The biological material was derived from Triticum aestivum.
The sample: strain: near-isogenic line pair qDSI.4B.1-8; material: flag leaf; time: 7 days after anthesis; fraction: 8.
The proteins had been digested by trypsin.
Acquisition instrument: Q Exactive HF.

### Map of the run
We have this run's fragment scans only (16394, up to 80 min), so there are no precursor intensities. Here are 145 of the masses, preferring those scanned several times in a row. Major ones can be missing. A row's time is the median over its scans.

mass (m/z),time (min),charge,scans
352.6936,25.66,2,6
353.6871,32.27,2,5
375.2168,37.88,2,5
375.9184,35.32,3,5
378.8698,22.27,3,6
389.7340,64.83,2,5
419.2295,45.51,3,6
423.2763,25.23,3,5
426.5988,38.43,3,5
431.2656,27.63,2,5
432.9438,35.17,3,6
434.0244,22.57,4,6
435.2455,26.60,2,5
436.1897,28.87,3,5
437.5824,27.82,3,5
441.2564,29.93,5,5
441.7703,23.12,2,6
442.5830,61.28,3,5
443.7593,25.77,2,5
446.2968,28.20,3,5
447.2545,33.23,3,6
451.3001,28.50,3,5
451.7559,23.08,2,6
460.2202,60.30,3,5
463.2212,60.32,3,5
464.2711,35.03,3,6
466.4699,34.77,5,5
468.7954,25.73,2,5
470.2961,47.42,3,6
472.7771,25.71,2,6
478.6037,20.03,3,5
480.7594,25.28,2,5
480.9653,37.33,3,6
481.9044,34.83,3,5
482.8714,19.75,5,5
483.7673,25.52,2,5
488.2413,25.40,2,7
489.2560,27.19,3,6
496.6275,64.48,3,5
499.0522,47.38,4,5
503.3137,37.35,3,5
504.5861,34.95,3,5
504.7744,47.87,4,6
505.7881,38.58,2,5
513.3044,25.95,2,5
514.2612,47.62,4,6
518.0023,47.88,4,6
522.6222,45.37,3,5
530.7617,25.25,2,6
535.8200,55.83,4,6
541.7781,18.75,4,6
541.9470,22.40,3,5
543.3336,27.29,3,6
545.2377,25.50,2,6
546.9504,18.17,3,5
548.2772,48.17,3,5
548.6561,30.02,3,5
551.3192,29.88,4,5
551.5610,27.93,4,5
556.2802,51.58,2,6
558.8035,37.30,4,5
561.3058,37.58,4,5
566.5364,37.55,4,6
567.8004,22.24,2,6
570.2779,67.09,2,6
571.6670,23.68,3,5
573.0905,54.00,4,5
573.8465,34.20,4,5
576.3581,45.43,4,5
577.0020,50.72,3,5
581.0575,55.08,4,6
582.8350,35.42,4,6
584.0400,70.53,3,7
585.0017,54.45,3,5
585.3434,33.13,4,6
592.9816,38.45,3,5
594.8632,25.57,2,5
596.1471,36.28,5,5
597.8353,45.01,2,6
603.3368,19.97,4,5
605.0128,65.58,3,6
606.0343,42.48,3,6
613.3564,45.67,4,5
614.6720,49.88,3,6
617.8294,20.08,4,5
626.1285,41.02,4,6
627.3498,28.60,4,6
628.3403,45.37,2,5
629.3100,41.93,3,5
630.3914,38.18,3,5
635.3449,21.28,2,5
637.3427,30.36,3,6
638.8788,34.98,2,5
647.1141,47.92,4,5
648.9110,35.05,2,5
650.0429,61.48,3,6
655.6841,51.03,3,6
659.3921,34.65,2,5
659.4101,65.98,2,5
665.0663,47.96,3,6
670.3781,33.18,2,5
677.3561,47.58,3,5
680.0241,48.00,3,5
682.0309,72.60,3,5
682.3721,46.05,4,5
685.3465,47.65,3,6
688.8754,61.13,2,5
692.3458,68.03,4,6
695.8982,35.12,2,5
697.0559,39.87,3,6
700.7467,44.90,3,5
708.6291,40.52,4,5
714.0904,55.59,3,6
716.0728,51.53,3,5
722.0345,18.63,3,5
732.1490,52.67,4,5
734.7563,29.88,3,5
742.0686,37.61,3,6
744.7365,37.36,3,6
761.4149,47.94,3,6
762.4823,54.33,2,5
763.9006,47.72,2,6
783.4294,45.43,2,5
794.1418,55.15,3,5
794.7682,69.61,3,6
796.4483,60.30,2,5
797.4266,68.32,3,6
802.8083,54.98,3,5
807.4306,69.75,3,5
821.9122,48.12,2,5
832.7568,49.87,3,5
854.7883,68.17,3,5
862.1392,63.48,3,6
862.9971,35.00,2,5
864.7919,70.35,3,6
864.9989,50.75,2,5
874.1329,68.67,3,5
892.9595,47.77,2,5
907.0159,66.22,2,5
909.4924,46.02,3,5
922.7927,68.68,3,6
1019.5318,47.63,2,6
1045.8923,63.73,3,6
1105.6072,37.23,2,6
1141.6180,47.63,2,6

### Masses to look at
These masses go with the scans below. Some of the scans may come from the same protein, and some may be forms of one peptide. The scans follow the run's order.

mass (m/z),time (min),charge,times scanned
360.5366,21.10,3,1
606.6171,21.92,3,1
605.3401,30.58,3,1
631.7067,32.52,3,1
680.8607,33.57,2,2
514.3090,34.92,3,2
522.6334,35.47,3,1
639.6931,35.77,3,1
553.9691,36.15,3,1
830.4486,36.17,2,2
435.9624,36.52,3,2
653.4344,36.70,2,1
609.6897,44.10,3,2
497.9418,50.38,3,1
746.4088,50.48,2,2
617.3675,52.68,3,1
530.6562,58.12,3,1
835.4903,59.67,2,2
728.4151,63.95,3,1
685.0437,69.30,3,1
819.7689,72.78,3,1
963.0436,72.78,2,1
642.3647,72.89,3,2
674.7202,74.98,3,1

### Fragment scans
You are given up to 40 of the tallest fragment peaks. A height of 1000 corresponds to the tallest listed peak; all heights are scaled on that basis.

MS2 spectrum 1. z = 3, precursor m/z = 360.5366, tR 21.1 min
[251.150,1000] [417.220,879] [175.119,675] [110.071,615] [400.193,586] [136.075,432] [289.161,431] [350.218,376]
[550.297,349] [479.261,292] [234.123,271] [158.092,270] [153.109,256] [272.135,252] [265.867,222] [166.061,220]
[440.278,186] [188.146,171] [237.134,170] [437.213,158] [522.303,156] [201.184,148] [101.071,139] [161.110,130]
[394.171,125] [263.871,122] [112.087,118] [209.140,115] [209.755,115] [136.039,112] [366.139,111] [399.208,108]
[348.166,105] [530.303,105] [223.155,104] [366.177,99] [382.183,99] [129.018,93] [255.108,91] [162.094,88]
Assignment: LHVEALQNR (prob. 0.99)
Ions assigned:
ion	m/z
immonium Q	101.071
immonium H	110.071
immonium R-17	112.087
y1-17	158.092
y1	175.119
HV-28 internal	209.140
a2	223.155
HV internal	237.134
b2	251.150
y2-17	272.135
y2	289.161
HVE-18 internal	348.166
b3	350.218
HVE internal	366.177
y3-18	399.208
y3-17	400.193
y3	417.220
HVEA internal	437.213
b4	479.261
a5	522.303
y4	530.303
b5	550.297

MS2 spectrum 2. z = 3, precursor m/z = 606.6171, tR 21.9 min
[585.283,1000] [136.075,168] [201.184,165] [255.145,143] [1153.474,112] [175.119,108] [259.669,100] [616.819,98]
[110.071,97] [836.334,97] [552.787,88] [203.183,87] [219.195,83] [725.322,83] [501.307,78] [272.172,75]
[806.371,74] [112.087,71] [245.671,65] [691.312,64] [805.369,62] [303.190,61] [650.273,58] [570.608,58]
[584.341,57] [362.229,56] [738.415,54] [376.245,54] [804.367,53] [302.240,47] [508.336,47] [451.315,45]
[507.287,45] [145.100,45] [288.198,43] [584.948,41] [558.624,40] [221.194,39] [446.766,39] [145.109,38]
Assignment: [+304.2054]-GRM[+15.9949]PGYGEQC[+45.9877]TPR (prob. 0.99)
Ions assigned:
ion	m/z
immonium R-17	112.087
immonium Y	136.075
y1	175.119
y2-17	255.145
b2^2	259.669
y2	272.172
b1	362.229
b2-17	501.307
precursor-64^3	585.283
y5	650.273
y7	836.334
y10	1153.474

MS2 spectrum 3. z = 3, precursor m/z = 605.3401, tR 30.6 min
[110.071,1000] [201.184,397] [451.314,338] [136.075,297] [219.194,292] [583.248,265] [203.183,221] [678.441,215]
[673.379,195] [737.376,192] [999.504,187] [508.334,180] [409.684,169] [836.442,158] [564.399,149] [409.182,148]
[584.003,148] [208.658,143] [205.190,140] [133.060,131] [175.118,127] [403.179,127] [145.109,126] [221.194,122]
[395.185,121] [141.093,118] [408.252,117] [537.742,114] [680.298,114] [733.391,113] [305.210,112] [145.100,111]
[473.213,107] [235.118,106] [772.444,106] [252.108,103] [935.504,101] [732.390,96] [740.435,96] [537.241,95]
Assignment: [+304.2054]-M[+15.9949]GVEVYHNLK[+304.2054] (prob. 0.99)
Ions assigned:
ion	m/z
immonium H	110.071
immonium Y	136.075
tag ion	305.210
y4^2	408.252
y1	451.314
y2	564.399
precursor-64^3	584.003
b4-64	673.379
y3	678.441
b4	737.376
b5-64	772.444
b5	836.442
b6-64	935.504
b6	999.504

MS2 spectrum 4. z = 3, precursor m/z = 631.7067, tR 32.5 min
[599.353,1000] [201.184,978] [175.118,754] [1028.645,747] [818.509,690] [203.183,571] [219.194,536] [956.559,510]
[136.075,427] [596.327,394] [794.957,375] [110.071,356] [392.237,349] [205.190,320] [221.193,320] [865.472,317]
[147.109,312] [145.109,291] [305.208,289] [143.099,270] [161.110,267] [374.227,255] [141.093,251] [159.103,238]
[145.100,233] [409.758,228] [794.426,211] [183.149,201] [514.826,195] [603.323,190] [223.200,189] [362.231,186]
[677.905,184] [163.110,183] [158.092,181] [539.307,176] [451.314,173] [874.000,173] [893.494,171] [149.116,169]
Assignment: [+304.2054]-SFGPTAPIPNK[+304.2054]R (prob. 0.99)
Ions assigned:
ion	m/z
y1-17	158.092
y1	175.118
tag ion	305.208
b1	392.237
y4^2	409.758
y6^2	514.826
b2	539.307
b3	596.327
y10^2	677.905
b5	794.426
y4	818.509
b6	865.472
y6	1028.645

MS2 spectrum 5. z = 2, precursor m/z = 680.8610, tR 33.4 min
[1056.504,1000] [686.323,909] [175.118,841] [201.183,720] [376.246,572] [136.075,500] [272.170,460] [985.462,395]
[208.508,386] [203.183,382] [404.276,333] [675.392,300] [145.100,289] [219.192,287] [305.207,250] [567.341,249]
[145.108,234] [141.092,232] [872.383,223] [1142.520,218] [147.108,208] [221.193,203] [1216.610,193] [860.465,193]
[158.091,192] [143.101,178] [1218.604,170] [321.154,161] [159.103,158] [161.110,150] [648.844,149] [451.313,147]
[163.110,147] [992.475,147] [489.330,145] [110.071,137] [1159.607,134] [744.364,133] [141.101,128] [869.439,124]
Assignment: [+304.2054]-ALADANYYR (prob. 0.99)
Ions assigned:
ion	m/z
immonium Y	136.075
y1-17	158.091
y1	175.118
y2-17	321.154
b1	376.246
b2	489.330
b4	675.392
y5	686.323
b6	860.465
y7	872.383
y8	985.462

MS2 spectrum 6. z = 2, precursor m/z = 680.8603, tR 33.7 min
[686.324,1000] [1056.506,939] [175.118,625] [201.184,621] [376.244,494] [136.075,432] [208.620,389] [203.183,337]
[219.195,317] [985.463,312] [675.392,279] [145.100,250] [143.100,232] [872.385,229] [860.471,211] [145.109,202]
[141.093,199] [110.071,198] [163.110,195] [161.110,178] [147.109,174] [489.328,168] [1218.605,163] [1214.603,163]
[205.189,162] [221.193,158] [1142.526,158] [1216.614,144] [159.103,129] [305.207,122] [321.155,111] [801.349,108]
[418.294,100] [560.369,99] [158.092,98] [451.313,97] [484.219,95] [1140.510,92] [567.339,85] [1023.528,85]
The same precursor as scan 5 and at about the same time. Shared peaks include scan 5's b1, b2, b4, b6, y1, y5, y7 and y8.
Assignment: [+304.2054]-ALADANYYR (prob. 0.99)
Ions assigned:
ion	m/z
immonium Y	136.075
y1-17	158.092
y1	175.118
tag ion	305.207
y2-17	321.155
b1	376.244
y3-17	484.219
b2	489.328
b3	560.369
b4	675.392
y5	686.324
y6	801.349
b6	860.471
y7	872.385
y8	985.463
b7	1023.528

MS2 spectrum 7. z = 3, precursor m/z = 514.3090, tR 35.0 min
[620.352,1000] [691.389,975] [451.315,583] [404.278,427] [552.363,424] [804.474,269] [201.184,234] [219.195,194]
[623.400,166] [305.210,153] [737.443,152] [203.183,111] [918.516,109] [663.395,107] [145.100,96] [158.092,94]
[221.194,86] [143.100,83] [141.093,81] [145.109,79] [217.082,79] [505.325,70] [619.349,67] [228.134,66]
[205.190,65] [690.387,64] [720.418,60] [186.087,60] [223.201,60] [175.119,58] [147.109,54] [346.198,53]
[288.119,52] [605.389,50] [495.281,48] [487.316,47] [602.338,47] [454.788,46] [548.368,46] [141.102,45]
Assignment: [+304.2054]-VTDALNATK[+304.2054] (prob. 0.99)
Ions assigned:
ion	m/z
NA-28 internal	158.092
NA internal	186.087
TD internal	217.082
LN internal	228.134
TDA internal	288.119
tag ion	305.210
y7^3	346.198
b1	404.278
y1	451.315
b2-18	487.316
b2	505.325
y2	552.363
b3-18	602.338
y3-18	605.389
b3	620.352
y3	623.400
a4	663.395
b4	691.389
y4-17	720.418
y4	737.443
b5	804.474
b6	918.516

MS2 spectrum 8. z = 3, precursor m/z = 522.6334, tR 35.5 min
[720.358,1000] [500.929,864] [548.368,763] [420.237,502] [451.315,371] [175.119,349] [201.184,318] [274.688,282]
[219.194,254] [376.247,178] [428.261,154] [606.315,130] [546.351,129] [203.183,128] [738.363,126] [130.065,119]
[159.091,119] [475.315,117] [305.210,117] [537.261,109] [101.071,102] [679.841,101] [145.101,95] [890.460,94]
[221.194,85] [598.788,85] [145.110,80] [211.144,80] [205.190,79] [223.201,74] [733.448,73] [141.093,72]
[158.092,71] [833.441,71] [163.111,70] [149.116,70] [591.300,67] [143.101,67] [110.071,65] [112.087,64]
Assignment: [+304.2054]-DWNIGQPK[+304.2054] (prob. 0.99)
Ions assigned:
ion	m/z
immonium Q	101.071
immonium W	159.091
y2^2	274.688
tag ion	305.210
b1	420.237
y1	451.315
y2	548.368
b2	606.315
b3	720.358
y4	733.448
b4	833.441
b5	890.460

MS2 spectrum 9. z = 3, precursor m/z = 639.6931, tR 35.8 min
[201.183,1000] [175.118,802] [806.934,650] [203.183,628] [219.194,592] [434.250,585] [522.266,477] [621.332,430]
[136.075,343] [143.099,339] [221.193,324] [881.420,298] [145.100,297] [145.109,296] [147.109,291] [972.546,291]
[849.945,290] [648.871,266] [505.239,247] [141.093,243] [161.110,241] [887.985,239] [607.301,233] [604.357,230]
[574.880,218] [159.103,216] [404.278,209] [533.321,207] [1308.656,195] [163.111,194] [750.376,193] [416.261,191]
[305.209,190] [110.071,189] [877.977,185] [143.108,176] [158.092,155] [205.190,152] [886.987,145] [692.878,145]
Assignment: [+304.2054]-EVAK[+304.2054]MEVPSYR (prob. 0.99)
Ions assigned:
ion	m/z
immonium Y	136.075
y1-17	158.092
y1	175.118
tag ion	305.209
b1	434.250
y4-17	505.239
y4	522.266
b2	533.321
b3	604.357
y5	621.332
b6^2	648.871
y9^2	692.878
y6	750.376
y7	881.420

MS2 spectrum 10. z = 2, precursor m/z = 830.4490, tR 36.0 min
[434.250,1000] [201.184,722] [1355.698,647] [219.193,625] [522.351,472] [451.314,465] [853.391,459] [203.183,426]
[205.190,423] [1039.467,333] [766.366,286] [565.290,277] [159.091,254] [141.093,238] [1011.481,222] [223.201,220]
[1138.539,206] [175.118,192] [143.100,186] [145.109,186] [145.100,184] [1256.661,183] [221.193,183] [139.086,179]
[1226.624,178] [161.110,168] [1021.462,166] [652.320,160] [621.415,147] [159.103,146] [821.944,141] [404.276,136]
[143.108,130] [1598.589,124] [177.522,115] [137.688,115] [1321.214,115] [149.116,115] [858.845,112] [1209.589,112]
Assignment: [+304.2054]-EMSNSWVAK[+304.2054] (prob. 0.99)
Ions assigned:
ion	m/z
immonium W	159.091
b1	434.250
y1	451.314
y2	522.351
b2	565.290
y3	621.415
b3	652.320
b4	766.366
b5	853.391
a6	1011.481
b6-18	1021.462
b6	1039.467
b7	1138.539
b8	1209.589
y8	1226.624

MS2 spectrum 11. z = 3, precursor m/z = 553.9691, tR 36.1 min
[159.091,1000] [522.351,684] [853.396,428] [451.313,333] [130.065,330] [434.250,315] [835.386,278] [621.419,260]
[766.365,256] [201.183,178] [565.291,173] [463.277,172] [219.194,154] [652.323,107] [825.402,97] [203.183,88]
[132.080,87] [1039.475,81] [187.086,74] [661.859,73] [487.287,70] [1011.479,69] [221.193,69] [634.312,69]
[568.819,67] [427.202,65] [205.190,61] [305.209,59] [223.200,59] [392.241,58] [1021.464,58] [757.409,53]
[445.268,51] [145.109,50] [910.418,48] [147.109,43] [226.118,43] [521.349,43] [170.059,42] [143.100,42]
The same neutral mass as scan 10, at another charge and at about the same time. Shared peaks include that scan's b2, b3, b4, b5, b6, y1, y2 and y3.
Assignment: [+304.2054]-EMSNSWVAK[+304.2054] (prob. 0.99)
Ions assigned:
ion	m/z
immonium W	159.091
tag ion	305.209
b1	434.250
y1	451.313
y2	522.351
b2	565.291
y3	621.419
b3-18	634.312
b3	652.323
b4	766.365
a5	825.402
b5-18	835.386
b5	853.396
a6	1011.479
b6-18	1021.464
b6	1039.475

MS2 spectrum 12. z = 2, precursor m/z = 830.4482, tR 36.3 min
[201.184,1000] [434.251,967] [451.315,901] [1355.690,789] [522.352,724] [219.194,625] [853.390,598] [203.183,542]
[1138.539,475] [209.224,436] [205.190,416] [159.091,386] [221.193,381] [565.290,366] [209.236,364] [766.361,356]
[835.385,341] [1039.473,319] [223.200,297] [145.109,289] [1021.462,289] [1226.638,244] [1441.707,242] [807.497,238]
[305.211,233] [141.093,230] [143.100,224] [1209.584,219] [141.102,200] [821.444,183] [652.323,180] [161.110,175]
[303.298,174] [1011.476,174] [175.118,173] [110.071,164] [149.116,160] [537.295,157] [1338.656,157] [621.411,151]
The same precursor as scan 10 and at about the same time. The peaks in common include scan 10's b4, b5, b6, b7, b8, y1, y2 and y8.
Assignment: [+304.2054]-EMSNSWVAK[+304.2054] (prob. 0.99)
Ions assigned:
ion	m/z
immonium W	159.091
tag ion	305.211
b1	434.251
y1	451.315
y2	522.352
a2	537.295
b2	565.290
b3	652.323
b4	766.361
y4	807.497
precursor-18^2	821.444
b5-18	835.385
b5	853.390
a6	1011.476
b6-18	1021.462
b6	1039.473
b7	1138.539
b8	1209.584
y8	1226.638

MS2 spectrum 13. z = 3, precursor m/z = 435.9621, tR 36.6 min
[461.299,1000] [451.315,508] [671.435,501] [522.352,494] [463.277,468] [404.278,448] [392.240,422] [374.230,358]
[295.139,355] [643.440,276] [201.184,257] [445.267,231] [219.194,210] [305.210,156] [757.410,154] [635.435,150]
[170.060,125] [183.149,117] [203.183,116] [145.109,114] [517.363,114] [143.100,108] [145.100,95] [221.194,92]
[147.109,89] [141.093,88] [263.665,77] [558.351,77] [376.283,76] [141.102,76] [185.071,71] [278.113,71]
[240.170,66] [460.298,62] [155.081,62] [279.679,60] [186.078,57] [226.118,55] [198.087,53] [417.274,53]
Assignment: [+304.2054]-VGPIIAK[+304.2054] (prob. 0.99)
Ions assigned:
ion	m/z
GP internal	155.081
tag ion	305.210
a1	376.283
b1	404.278
y1	451.315
b2	461.299
y2	522.352
b3	558.351
y3	635.435
a4	643.440
b4	671.435

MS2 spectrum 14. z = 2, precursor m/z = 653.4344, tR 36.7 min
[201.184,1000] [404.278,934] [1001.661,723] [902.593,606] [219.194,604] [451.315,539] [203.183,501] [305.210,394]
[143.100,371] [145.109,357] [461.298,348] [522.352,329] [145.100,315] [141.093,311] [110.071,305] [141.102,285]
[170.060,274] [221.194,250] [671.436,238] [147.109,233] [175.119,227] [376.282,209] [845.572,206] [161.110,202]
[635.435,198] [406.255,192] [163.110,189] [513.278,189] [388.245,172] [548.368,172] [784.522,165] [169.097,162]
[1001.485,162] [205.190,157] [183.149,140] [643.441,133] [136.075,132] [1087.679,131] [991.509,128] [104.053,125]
Same neutral mass as scan 13, in a different charge state and at about the same time. Recurring here: scan 13's b1, b2, b4, y1, y2 and y3.
Assignment: [+304.2054]-VGPIIAK[+304.2054] (prob. 0.90)
Ions assigned:
ion	m/z
tag ion	305.210
a1	376.282
b1	404.278
y1	451.315
b2	461.298
y2	522.352
y3	635.435
a4	643.441
b4	671.436
b5	784.522
y5	845.572
y6	902.593

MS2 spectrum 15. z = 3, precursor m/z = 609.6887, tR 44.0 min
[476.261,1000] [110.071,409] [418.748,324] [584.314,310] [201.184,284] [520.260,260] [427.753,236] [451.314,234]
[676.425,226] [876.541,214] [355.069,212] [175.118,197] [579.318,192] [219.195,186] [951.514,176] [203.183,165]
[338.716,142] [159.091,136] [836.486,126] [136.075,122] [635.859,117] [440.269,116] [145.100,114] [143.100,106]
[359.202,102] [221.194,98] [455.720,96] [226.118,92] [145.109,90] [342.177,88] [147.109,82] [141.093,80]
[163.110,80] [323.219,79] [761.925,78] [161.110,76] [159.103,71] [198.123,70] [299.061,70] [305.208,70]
Assignment: no reliable match

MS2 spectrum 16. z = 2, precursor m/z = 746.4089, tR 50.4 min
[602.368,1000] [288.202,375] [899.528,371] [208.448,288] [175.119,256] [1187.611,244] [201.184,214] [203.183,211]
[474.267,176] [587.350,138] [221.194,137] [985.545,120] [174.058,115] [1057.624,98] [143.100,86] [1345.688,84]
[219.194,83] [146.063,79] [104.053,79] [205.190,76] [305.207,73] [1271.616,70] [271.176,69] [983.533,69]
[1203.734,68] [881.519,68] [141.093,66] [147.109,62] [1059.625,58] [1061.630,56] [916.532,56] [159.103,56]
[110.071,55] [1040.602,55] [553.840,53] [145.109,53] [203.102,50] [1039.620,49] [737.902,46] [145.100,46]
Assignment: [+42.0106]-MDPSK[+304.2054]LGELR (prob. 0.99)
Ions assigned:
ion	m/z
immonium M	104.053
a1	146.063
b1	174.058
y1	175.119
y2-17	271.176
y2	288.202
y4	474.267
y7^2	553.840
y5	587.350
y8^2	602.368
precursor-17^2	737.902
PSK[+304.2054]LGE internal	916.532
y8	1203.734

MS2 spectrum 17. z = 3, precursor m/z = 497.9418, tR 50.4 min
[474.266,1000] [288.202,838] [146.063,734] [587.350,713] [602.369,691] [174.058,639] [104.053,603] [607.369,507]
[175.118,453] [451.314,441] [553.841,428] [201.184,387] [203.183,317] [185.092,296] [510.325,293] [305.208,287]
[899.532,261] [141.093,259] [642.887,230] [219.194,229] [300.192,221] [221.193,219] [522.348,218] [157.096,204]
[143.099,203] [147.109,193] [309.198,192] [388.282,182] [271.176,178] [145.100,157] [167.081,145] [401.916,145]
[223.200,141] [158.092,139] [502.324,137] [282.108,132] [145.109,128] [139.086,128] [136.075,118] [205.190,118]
The same neutral mass as scan 16, at another charge and at about the same time. Recurring here: scan 16's b1, y1, y2, y4, y5, y7^2 and y8^2.
Assignment: [+42.0106]-MDPSK[+304.2054]LGELR (prob. 0.99)
Ions assigned:
ion	m/z
immonium M	104.053
a1	146.063
PS-28 internal	157.096
y1-17	158.092
PS-18 internal	167.081
b1	174.058
y1	175.118
PS internal	185.092
y2-17	271.176
y2	288.202
y8^3	401.916
y4	474.266
y6^2	510.325
y7^2	553.841
y5	587.350
y8^2	602.369

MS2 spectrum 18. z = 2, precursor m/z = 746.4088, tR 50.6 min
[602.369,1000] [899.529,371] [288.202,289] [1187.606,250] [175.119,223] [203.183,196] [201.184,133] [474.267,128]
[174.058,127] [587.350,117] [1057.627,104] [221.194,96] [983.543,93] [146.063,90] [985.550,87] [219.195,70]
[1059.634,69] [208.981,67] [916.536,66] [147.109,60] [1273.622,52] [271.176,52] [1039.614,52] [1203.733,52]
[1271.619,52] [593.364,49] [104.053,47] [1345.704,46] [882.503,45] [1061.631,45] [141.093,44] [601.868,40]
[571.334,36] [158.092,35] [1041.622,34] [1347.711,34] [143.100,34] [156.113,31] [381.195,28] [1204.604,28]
The same precursor as scan 16 and at about the same time. Shared peaks include scan 16's b1, y1, y2, y4, y5, y8 and y8^2.
Assignment: [+42.0106]-MDPSK[+304.2054]LGELR (prob. 0.99)
Ions assigned:
ion	m/z
immonium M	104.053
a1	146.063
y1-17	158.092
b1	174.058
y1	175.119
y2-17	271.176
y2	288.202
y4	474.267
y5	587.350
y8-18^2	593.364
y8^2	602.369
PSK[+304.2054]LGE internal	916.536
y8	1203.733

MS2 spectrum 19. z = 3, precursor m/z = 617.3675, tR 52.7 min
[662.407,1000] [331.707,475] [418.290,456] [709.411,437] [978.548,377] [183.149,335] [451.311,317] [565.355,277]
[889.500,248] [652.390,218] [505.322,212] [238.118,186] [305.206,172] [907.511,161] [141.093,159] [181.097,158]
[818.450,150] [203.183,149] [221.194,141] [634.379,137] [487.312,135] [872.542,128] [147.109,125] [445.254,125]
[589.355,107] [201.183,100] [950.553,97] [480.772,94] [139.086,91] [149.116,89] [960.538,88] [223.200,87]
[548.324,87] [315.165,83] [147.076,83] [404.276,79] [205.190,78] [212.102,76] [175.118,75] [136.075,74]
Assignment: [+304.2054]-ISFGPTAPIPNK[+304.2054] (prob. 0.99)
Ions assigned:
ion	m/z
PN internal	212.102
y3^2	331.707
b1	418.290
y1	451.311
b2-18	487.312
b2	505.322
y2-17	548.324
y2	565.355
b3-18	634.379
b3	652.390
y3	662.407
b4	709.411
y5	872.542
b6-18	889.500
b6	907.511
a7	950.553
b7-18	960.538
b7	978.548

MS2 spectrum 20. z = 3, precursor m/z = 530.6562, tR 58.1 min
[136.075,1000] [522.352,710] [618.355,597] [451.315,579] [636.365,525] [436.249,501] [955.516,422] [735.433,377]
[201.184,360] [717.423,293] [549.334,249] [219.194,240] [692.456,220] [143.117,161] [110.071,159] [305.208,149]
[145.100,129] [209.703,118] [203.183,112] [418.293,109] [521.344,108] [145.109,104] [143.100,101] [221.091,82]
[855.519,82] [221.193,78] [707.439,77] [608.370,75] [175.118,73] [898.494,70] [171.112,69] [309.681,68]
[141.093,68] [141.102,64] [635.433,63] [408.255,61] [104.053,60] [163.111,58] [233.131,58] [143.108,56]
Assignment: [+304.2054]-MLSVYGIAK[+304.2054] (prob. 0.99)
Ions assigned:
ion	m/z
immonium M	104.053
immonium Y	136.075
GI-28 internal	143.117
GI internal	171.112
YG internal	221.091
tag ion	305.208
a1	408.255
b1	436.249
y1	451.315
a2	521.344
y2	522.352
b2	549.334
a3	608.370
b3-18	618.355
y3	635.433
b3	636.365
y4	692.456
a4	707.439
b4-18	717.423
b4	735.433
y5	855.519
b5	898.494
b6	955.516

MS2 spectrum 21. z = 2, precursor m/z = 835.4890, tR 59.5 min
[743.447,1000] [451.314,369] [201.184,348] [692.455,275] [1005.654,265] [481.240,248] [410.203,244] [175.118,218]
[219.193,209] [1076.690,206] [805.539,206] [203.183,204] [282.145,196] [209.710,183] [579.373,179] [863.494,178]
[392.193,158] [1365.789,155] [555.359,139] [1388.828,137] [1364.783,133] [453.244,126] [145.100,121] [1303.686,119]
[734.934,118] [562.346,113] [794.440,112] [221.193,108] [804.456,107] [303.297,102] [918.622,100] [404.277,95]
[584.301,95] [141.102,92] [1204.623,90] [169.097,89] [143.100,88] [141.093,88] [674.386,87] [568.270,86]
Assignment: [+42.0106]-AAPPSQASLLLQK[+304.2054] (prob. 0.99)
Ions assigned:
ion	m/z
AP-28 internal	141.102
AP internal	169.097
b3	282.145
PPSQ internal	410.203
y1	451.314
PPSQA internal	481.240
y2-17	562.346
PPSQAS internal	568.270
y2	579.373
PSQASL internal	584.301
y3	692.455
y11-17^2	734.934
y11^2	743.447
y4	805.539
y5	918.622
y6	1005.654
y7	1076.690
y10	1388.828

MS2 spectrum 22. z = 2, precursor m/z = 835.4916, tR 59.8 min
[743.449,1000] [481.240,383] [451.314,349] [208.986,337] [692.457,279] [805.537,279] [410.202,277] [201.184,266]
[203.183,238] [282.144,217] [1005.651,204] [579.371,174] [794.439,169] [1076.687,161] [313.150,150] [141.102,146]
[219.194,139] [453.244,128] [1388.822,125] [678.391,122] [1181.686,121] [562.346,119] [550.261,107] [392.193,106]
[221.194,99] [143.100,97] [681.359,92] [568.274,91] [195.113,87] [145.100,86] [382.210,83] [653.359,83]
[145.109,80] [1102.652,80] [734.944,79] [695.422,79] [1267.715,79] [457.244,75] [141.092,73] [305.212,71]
The same precursor as scan 21 and at about the same time. Shared peaks include scan 21's y1, y2, y3, y4, y6, y7, y10 and y11^2.
Assignment: [+42.0106]-AAPPSQASLLLQK[+304.2054] (prob. 0.99)
Ions assigned:
ion	m/z
PP internal	195.113
b3	282.144
tag ion	305.212
PSQ internal	313.150
PPSQ internal	410.202
y1	451.314
y2-17	562.346
y2	579.371
y3	692.457
y11^2	743.449
y4	805.537
y6	1005.651
y7	1076.687
y10	1388.822

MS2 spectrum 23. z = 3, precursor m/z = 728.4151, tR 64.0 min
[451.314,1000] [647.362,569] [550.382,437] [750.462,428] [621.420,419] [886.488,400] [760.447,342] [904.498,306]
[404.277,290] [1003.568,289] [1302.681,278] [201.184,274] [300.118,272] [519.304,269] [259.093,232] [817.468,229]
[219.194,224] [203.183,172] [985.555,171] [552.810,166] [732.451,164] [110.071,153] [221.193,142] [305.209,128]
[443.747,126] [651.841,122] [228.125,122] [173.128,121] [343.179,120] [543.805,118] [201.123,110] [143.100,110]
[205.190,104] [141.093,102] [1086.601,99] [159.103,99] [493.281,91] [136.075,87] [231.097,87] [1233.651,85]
Assignment: [+304.2054]-VN[+0.9840]QIGSVTESIEAVK[+304.2054] (prob. 0.99)
Ions assigned:
ion	m/z
VT-28 internal	173.128
VT internal	201.123
TE internal	231.097
tag ion	305.209
b1	404.277
y1	451.314
b2	519.304
y2	550.382
y3	621.420
b3	647.362
y4-18	732.451
y4	750.462
b4	760.447
b5	817.468
b6-18	886.488
b6	904.498
b7-18	985.555
b7	1003.568
b8-18	1086.601
b9	1233.651
b10-18	1302.681

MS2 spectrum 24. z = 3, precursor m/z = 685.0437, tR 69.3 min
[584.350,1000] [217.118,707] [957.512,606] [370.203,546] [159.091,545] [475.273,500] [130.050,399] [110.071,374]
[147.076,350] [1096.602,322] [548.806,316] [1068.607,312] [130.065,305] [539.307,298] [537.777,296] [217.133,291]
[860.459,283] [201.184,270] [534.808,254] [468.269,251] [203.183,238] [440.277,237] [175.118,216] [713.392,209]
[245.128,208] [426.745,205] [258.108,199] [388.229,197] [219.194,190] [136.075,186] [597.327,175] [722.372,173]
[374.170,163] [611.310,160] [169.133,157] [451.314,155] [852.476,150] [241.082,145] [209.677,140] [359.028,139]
Assignment: [+304.2054]-YRDLPFPFEPVGVGR (prob. 0.99)
Ions assigned:
ion	m/z
immonium Y	136.075
y1	175.118
PF-28 internal	217.133
PF internal	245.128
b3^2	370.203
PFE internal	374.170
y4	388.229
b4^2	426.745
a1	440.277
b1	468.269
b5^2	475.273
b6^2	548.806
y6	584.350
b7^2	597.327
y7	713.392
b3-17	722.372
b4	852.476
y8	860.459
y9	957.512
a6	1068.607
b6	1096.602

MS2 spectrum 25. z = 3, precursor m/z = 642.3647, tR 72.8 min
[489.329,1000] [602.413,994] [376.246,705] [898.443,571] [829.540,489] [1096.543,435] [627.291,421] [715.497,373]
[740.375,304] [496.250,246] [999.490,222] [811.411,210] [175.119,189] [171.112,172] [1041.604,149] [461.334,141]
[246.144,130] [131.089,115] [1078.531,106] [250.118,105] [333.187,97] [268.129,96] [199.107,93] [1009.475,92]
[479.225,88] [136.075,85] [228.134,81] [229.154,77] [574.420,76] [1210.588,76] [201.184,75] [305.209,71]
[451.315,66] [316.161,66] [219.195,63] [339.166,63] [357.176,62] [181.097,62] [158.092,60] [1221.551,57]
Assignment: [+304.2054]-AILLNPTSAIMYGTR (prob. 0.99)
Ions assigned:
ion	m/z
immonium Y	136.075
y1-17	158.092
PT-28 internal	171.112
y1	175.119
PT-18 internal	181.097
PT internal	199.107
LN internal	228.134
y3-17	316.161
y3	333.187
PTSA internal	357.176
b1	376.246
a2	461.334
y4-17	479.225
b2	489.329
y4	496.250
a3	574.420
b3	602.413
y5	627.291
b4	715.497
y6	740.375
y7	811.411
b5	829.540
y8	898.443
y9	999.490
y10-18	1078.531
y10	1096.543
y11	1210.588

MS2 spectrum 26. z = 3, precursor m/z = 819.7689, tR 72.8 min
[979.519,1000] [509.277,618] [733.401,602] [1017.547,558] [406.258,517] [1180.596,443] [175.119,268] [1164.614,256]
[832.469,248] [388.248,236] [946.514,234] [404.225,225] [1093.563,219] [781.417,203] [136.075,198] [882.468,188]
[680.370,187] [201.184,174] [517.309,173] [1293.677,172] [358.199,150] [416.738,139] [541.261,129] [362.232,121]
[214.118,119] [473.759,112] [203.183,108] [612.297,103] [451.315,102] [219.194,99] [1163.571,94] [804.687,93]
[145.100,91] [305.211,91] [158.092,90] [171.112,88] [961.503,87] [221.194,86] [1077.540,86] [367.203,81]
Assignment: [+304.2054]-TPTEVNAFLSNPTTYISAAR (prob. 0.99)
Ions assigned:
ion	m/z
immonium Y	136.075
y1-17	158.092
y1	175.119
VN internal	214.118
tag ion	305.211
y4	404.225
b1	406.258
y5	517.309
PTEVN internal	541.261
PTEVNA internal	612.297
y6	680.370
b4	733.401
y7	781.417
b5	832.469
y8	882.468
b6	946.514
y9-18	961.503
y9	979.519
b7	1017.547
y10	1093.563
y11-17	1163.571
b8	1164.614
y11	1180.596
y12	1293.677

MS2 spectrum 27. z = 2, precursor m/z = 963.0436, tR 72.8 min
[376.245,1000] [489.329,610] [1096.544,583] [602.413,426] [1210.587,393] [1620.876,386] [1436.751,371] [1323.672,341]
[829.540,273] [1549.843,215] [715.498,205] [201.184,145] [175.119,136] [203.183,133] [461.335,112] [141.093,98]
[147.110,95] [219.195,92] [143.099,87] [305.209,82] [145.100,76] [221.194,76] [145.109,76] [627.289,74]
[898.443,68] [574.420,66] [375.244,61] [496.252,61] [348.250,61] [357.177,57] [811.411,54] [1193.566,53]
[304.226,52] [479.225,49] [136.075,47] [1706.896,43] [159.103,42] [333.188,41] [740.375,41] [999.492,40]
Same neutral mass as scan 25, in a different charge state and at about the same time. Recurring here: scan 25's y4, y5, y6, y7, y8, y9, y10 and y11.
Assignment: [+304.2054]-AILLNPTSAIMYGTR (prob. 0.99)
Ions assigned:
ion	m/z
immonium Y	136.075
y1	175.119
tag ion	305.209
y3	333.188
a1	348.250
PTSA internal	357.177
b1	376.245
a2	461.335
y4-17	479.225
b2	489.329
y4	496.252
a3	574.420
b3	602.413
y5	627.289
b4	715.498
y6	740.375
y7	811.411
b5	829.540
y8	898.443
y9	999.492
y10	1096.544
y11-17	1193.566
y11	1210.587
y12	1323.672
y13	1436.751
y14	1549.843

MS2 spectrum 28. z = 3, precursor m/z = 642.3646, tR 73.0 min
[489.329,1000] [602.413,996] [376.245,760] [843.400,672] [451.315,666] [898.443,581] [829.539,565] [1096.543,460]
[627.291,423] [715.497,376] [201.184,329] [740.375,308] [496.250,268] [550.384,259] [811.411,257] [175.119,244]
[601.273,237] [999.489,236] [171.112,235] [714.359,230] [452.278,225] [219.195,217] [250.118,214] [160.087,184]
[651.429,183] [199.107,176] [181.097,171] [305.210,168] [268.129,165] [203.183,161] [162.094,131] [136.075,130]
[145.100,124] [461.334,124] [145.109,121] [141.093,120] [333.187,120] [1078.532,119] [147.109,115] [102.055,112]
Same precursor as scan 25 and at about the same time. Shared peaks include that scan's y3, y4, y5, y6, y7, y8, y9 and y10.
Assignment: [+304.2054]-AILLNPTSAIMYGTR (prob. 0.99)
Ions assigned:
ion	m/z
immonium Y	136.075
PT-28 internal	171.112
y1	175.119
PT-18 internal	181.097
PT internal	199.107
tag ion	305.210
y3	333.187
b1	376.245
a2	461.334
b2	489.329
y4	496.250
b3	602.413
y5	627.291
b4	715.497
y6	740.375
y7	811.411
b5	829.539
y8	898.443
y9	999.489
y10-18	1078.532
y10	1096.543

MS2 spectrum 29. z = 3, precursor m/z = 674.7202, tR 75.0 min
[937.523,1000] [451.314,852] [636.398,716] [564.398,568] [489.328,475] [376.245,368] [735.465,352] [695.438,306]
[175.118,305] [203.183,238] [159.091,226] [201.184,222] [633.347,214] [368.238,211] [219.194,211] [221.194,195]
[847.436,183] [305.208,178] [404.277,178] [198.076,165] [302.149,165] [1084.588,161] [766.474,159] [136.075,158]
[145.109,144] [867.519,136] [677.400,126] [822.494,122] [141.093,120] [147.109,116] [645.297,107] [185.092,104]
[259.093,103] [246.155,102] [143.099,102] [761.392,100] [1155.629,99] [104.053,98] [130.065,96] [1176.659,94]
Assignment: [+304.2054]-ALFVSDFATAMIK[+304.2054] (prob. 0.99)
Ions assigned:
ion	m/z
immonium M	104.053
tag ion	305.208
b1	376.245
y1	451.314
b2	489.328
y2	564.398
b3	636.398
y3	695.438
b4	735.465
y4	766.474
b5	822.494
y5	867.519
b6	937.523
b7	1084.588
b8	1155.629

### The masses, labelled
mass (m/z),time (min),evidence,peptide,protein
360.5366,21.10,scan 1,LHVEALQNR,UBA1 (or a close relative)
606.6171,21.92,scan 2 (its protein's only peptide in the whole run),[+304.2054]-GRM[+15.9949]PGYGEQC[+45.9877]TPR,Cytochrome c-553 (A0A9R1DYF9) (rests on one peptide)
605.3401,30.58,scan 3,[+304.2054]-M[+15.9949]GVEVYHNLK[+304.2054],phosphopyruvate hydratase (M4QAZ4)
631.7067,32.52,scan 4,[+304.2054]-SFGPTAPIPNK[+304.2054]R,"Photosystem II repair protein PSB27-H1, chloroplastic (A0A3B6HRA6)"
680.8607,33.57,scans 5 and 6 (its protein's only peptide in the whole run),[+304.2054]-ALADANYYR,Band 7 domain-containing protein (A0A3B6HRN7) (rests on one peptide)
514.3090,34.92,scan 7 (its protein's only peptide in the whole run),[+304.2054]-VTDALNATK[+304.2054],"Chaperonin CPN60-2, mitochondrial (A0A3B6JPZ3) (rests on one peptide)"
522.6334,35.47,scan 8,[+304.2054]-DWNIGQPK[+304.2054],UBA1 (or a close relative)
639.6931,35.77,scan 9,[+304.2054]-EVAK[+304.2054]MEVPSYR,UBA1 (or a close relative)
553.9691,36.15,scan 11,[+304.2054]-EMSNSWVAK[+304.2054],"Photosystem II repair protein PSB27-H1, chloroplastic (A0A3B6HRA6)"
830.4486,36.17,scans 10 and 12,[+304.2054]-EMSNSWVAK[+304.2054],"Photosystem II repair protein PSB27-H1, chloroplastic (A0A3B6HRA6)"
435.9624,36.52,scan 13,[+304.2054]-VGPIIAK[+304.2054],STI1 domain-containing protein (A0A3B6Q8S1)
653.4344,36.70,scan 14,[+304.2054]-VGPIIAK[+304.2054],STI1 domain-containing protein (A0A3B6Q8S1)
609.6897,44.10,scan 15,not assigned,-
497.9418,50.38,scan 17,[+42.0106]-MDPSK[+304.2054]LGELR,STI1 domain-containing protein (A0A3B6Q8S1)
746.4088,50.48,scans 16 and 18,[+42.0106]-MDPSK[+304.2054]LGELR,STI1 domain-containing protein (A0A3B6Q8S1)
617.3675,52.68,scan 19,[+304.2054]-ISFGPTAPIPNK[+304.2054],"Photosystem II repair protein PSB27-H1, chloroplastic (A0A3B6HRA6)"
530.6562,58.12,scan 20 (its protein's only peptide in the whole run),[+304.2054]-MLSVYGIAK[+304.2054],"Outer envelope pore protein 37, chloroplastic (A0A3B6NQW3) (rests on one peptide)"
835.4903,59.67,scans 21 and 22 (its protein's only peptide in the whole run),[+42.0106]-AAPPSQASLLLQK[+304.2054],E2 ubiquitin-conjugating enzyme (A0A9R1DEL5) (rests on one peptide)
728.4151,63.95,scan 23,[+304.2054]-VN[+0.9840]QIGSVTESIEAVK[+304.2054],phosphopyruvate hydratase (M4QAZ4)
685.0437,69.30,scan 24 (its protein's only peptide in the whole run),[+304.2054]-YRDLPFPFEPVGVGR,Methyltransferase type 11 domain-containing protein (A0A3B6GTZ9) (rests on one peptide)
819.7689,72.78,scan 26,[+304.2054]-TPTEVNAFLSNPTTYISAAR,UBA1 (or a close relative)
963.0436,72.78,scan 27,[+304.2054]-AILLNPTSAIMYGTR,STI1 domain-containing protein (A0A3B6Q8S1)
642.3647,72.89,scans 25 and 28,[+304.2054]-AILLNPTSAIMYGTR,STI1 domain-containing protein (A0A3B6Q8S1)
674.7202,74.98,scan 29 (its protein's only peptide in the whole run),[+304.2054]-ALFVSDFATAMIK[+304.2054],Peroxidase (A0A9R1I612) (rests on one peptide)

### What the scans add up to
- Scans 1, 8, 9 and 26: 4 peptides of Ubiquitin-activating enzyme E1 1 (UBA1, P20973). These scans cover residues 515-522, 537-545, 653-672 and 1014-1024 of its 1051 residues. Each could also come from a close relative.
- Scans 3 and 23: 2 peptides of phosphopyruvate hydratase (M4QAZ4). These scans cover residues 190-199 and 355-369 of its 446 residues.
- Scans 4, 10, 11, 12 and 19: 3 peptides of Photosystem II repair protein PSB27-H1, chloroplastic (LOC123085784, A0A3B6HRA6). These scans cover residues 105-113 and 141-153 of its 172 residues.
- Scans 13, 14, 16, 17, 18, 25, 27 and 28: 3 peptides of STI1 domain-containing protein (LOC123142902, A0A3B6Q8S1). These scans cover residues 1-10, 158-172 and 421-427 of its 436 residues.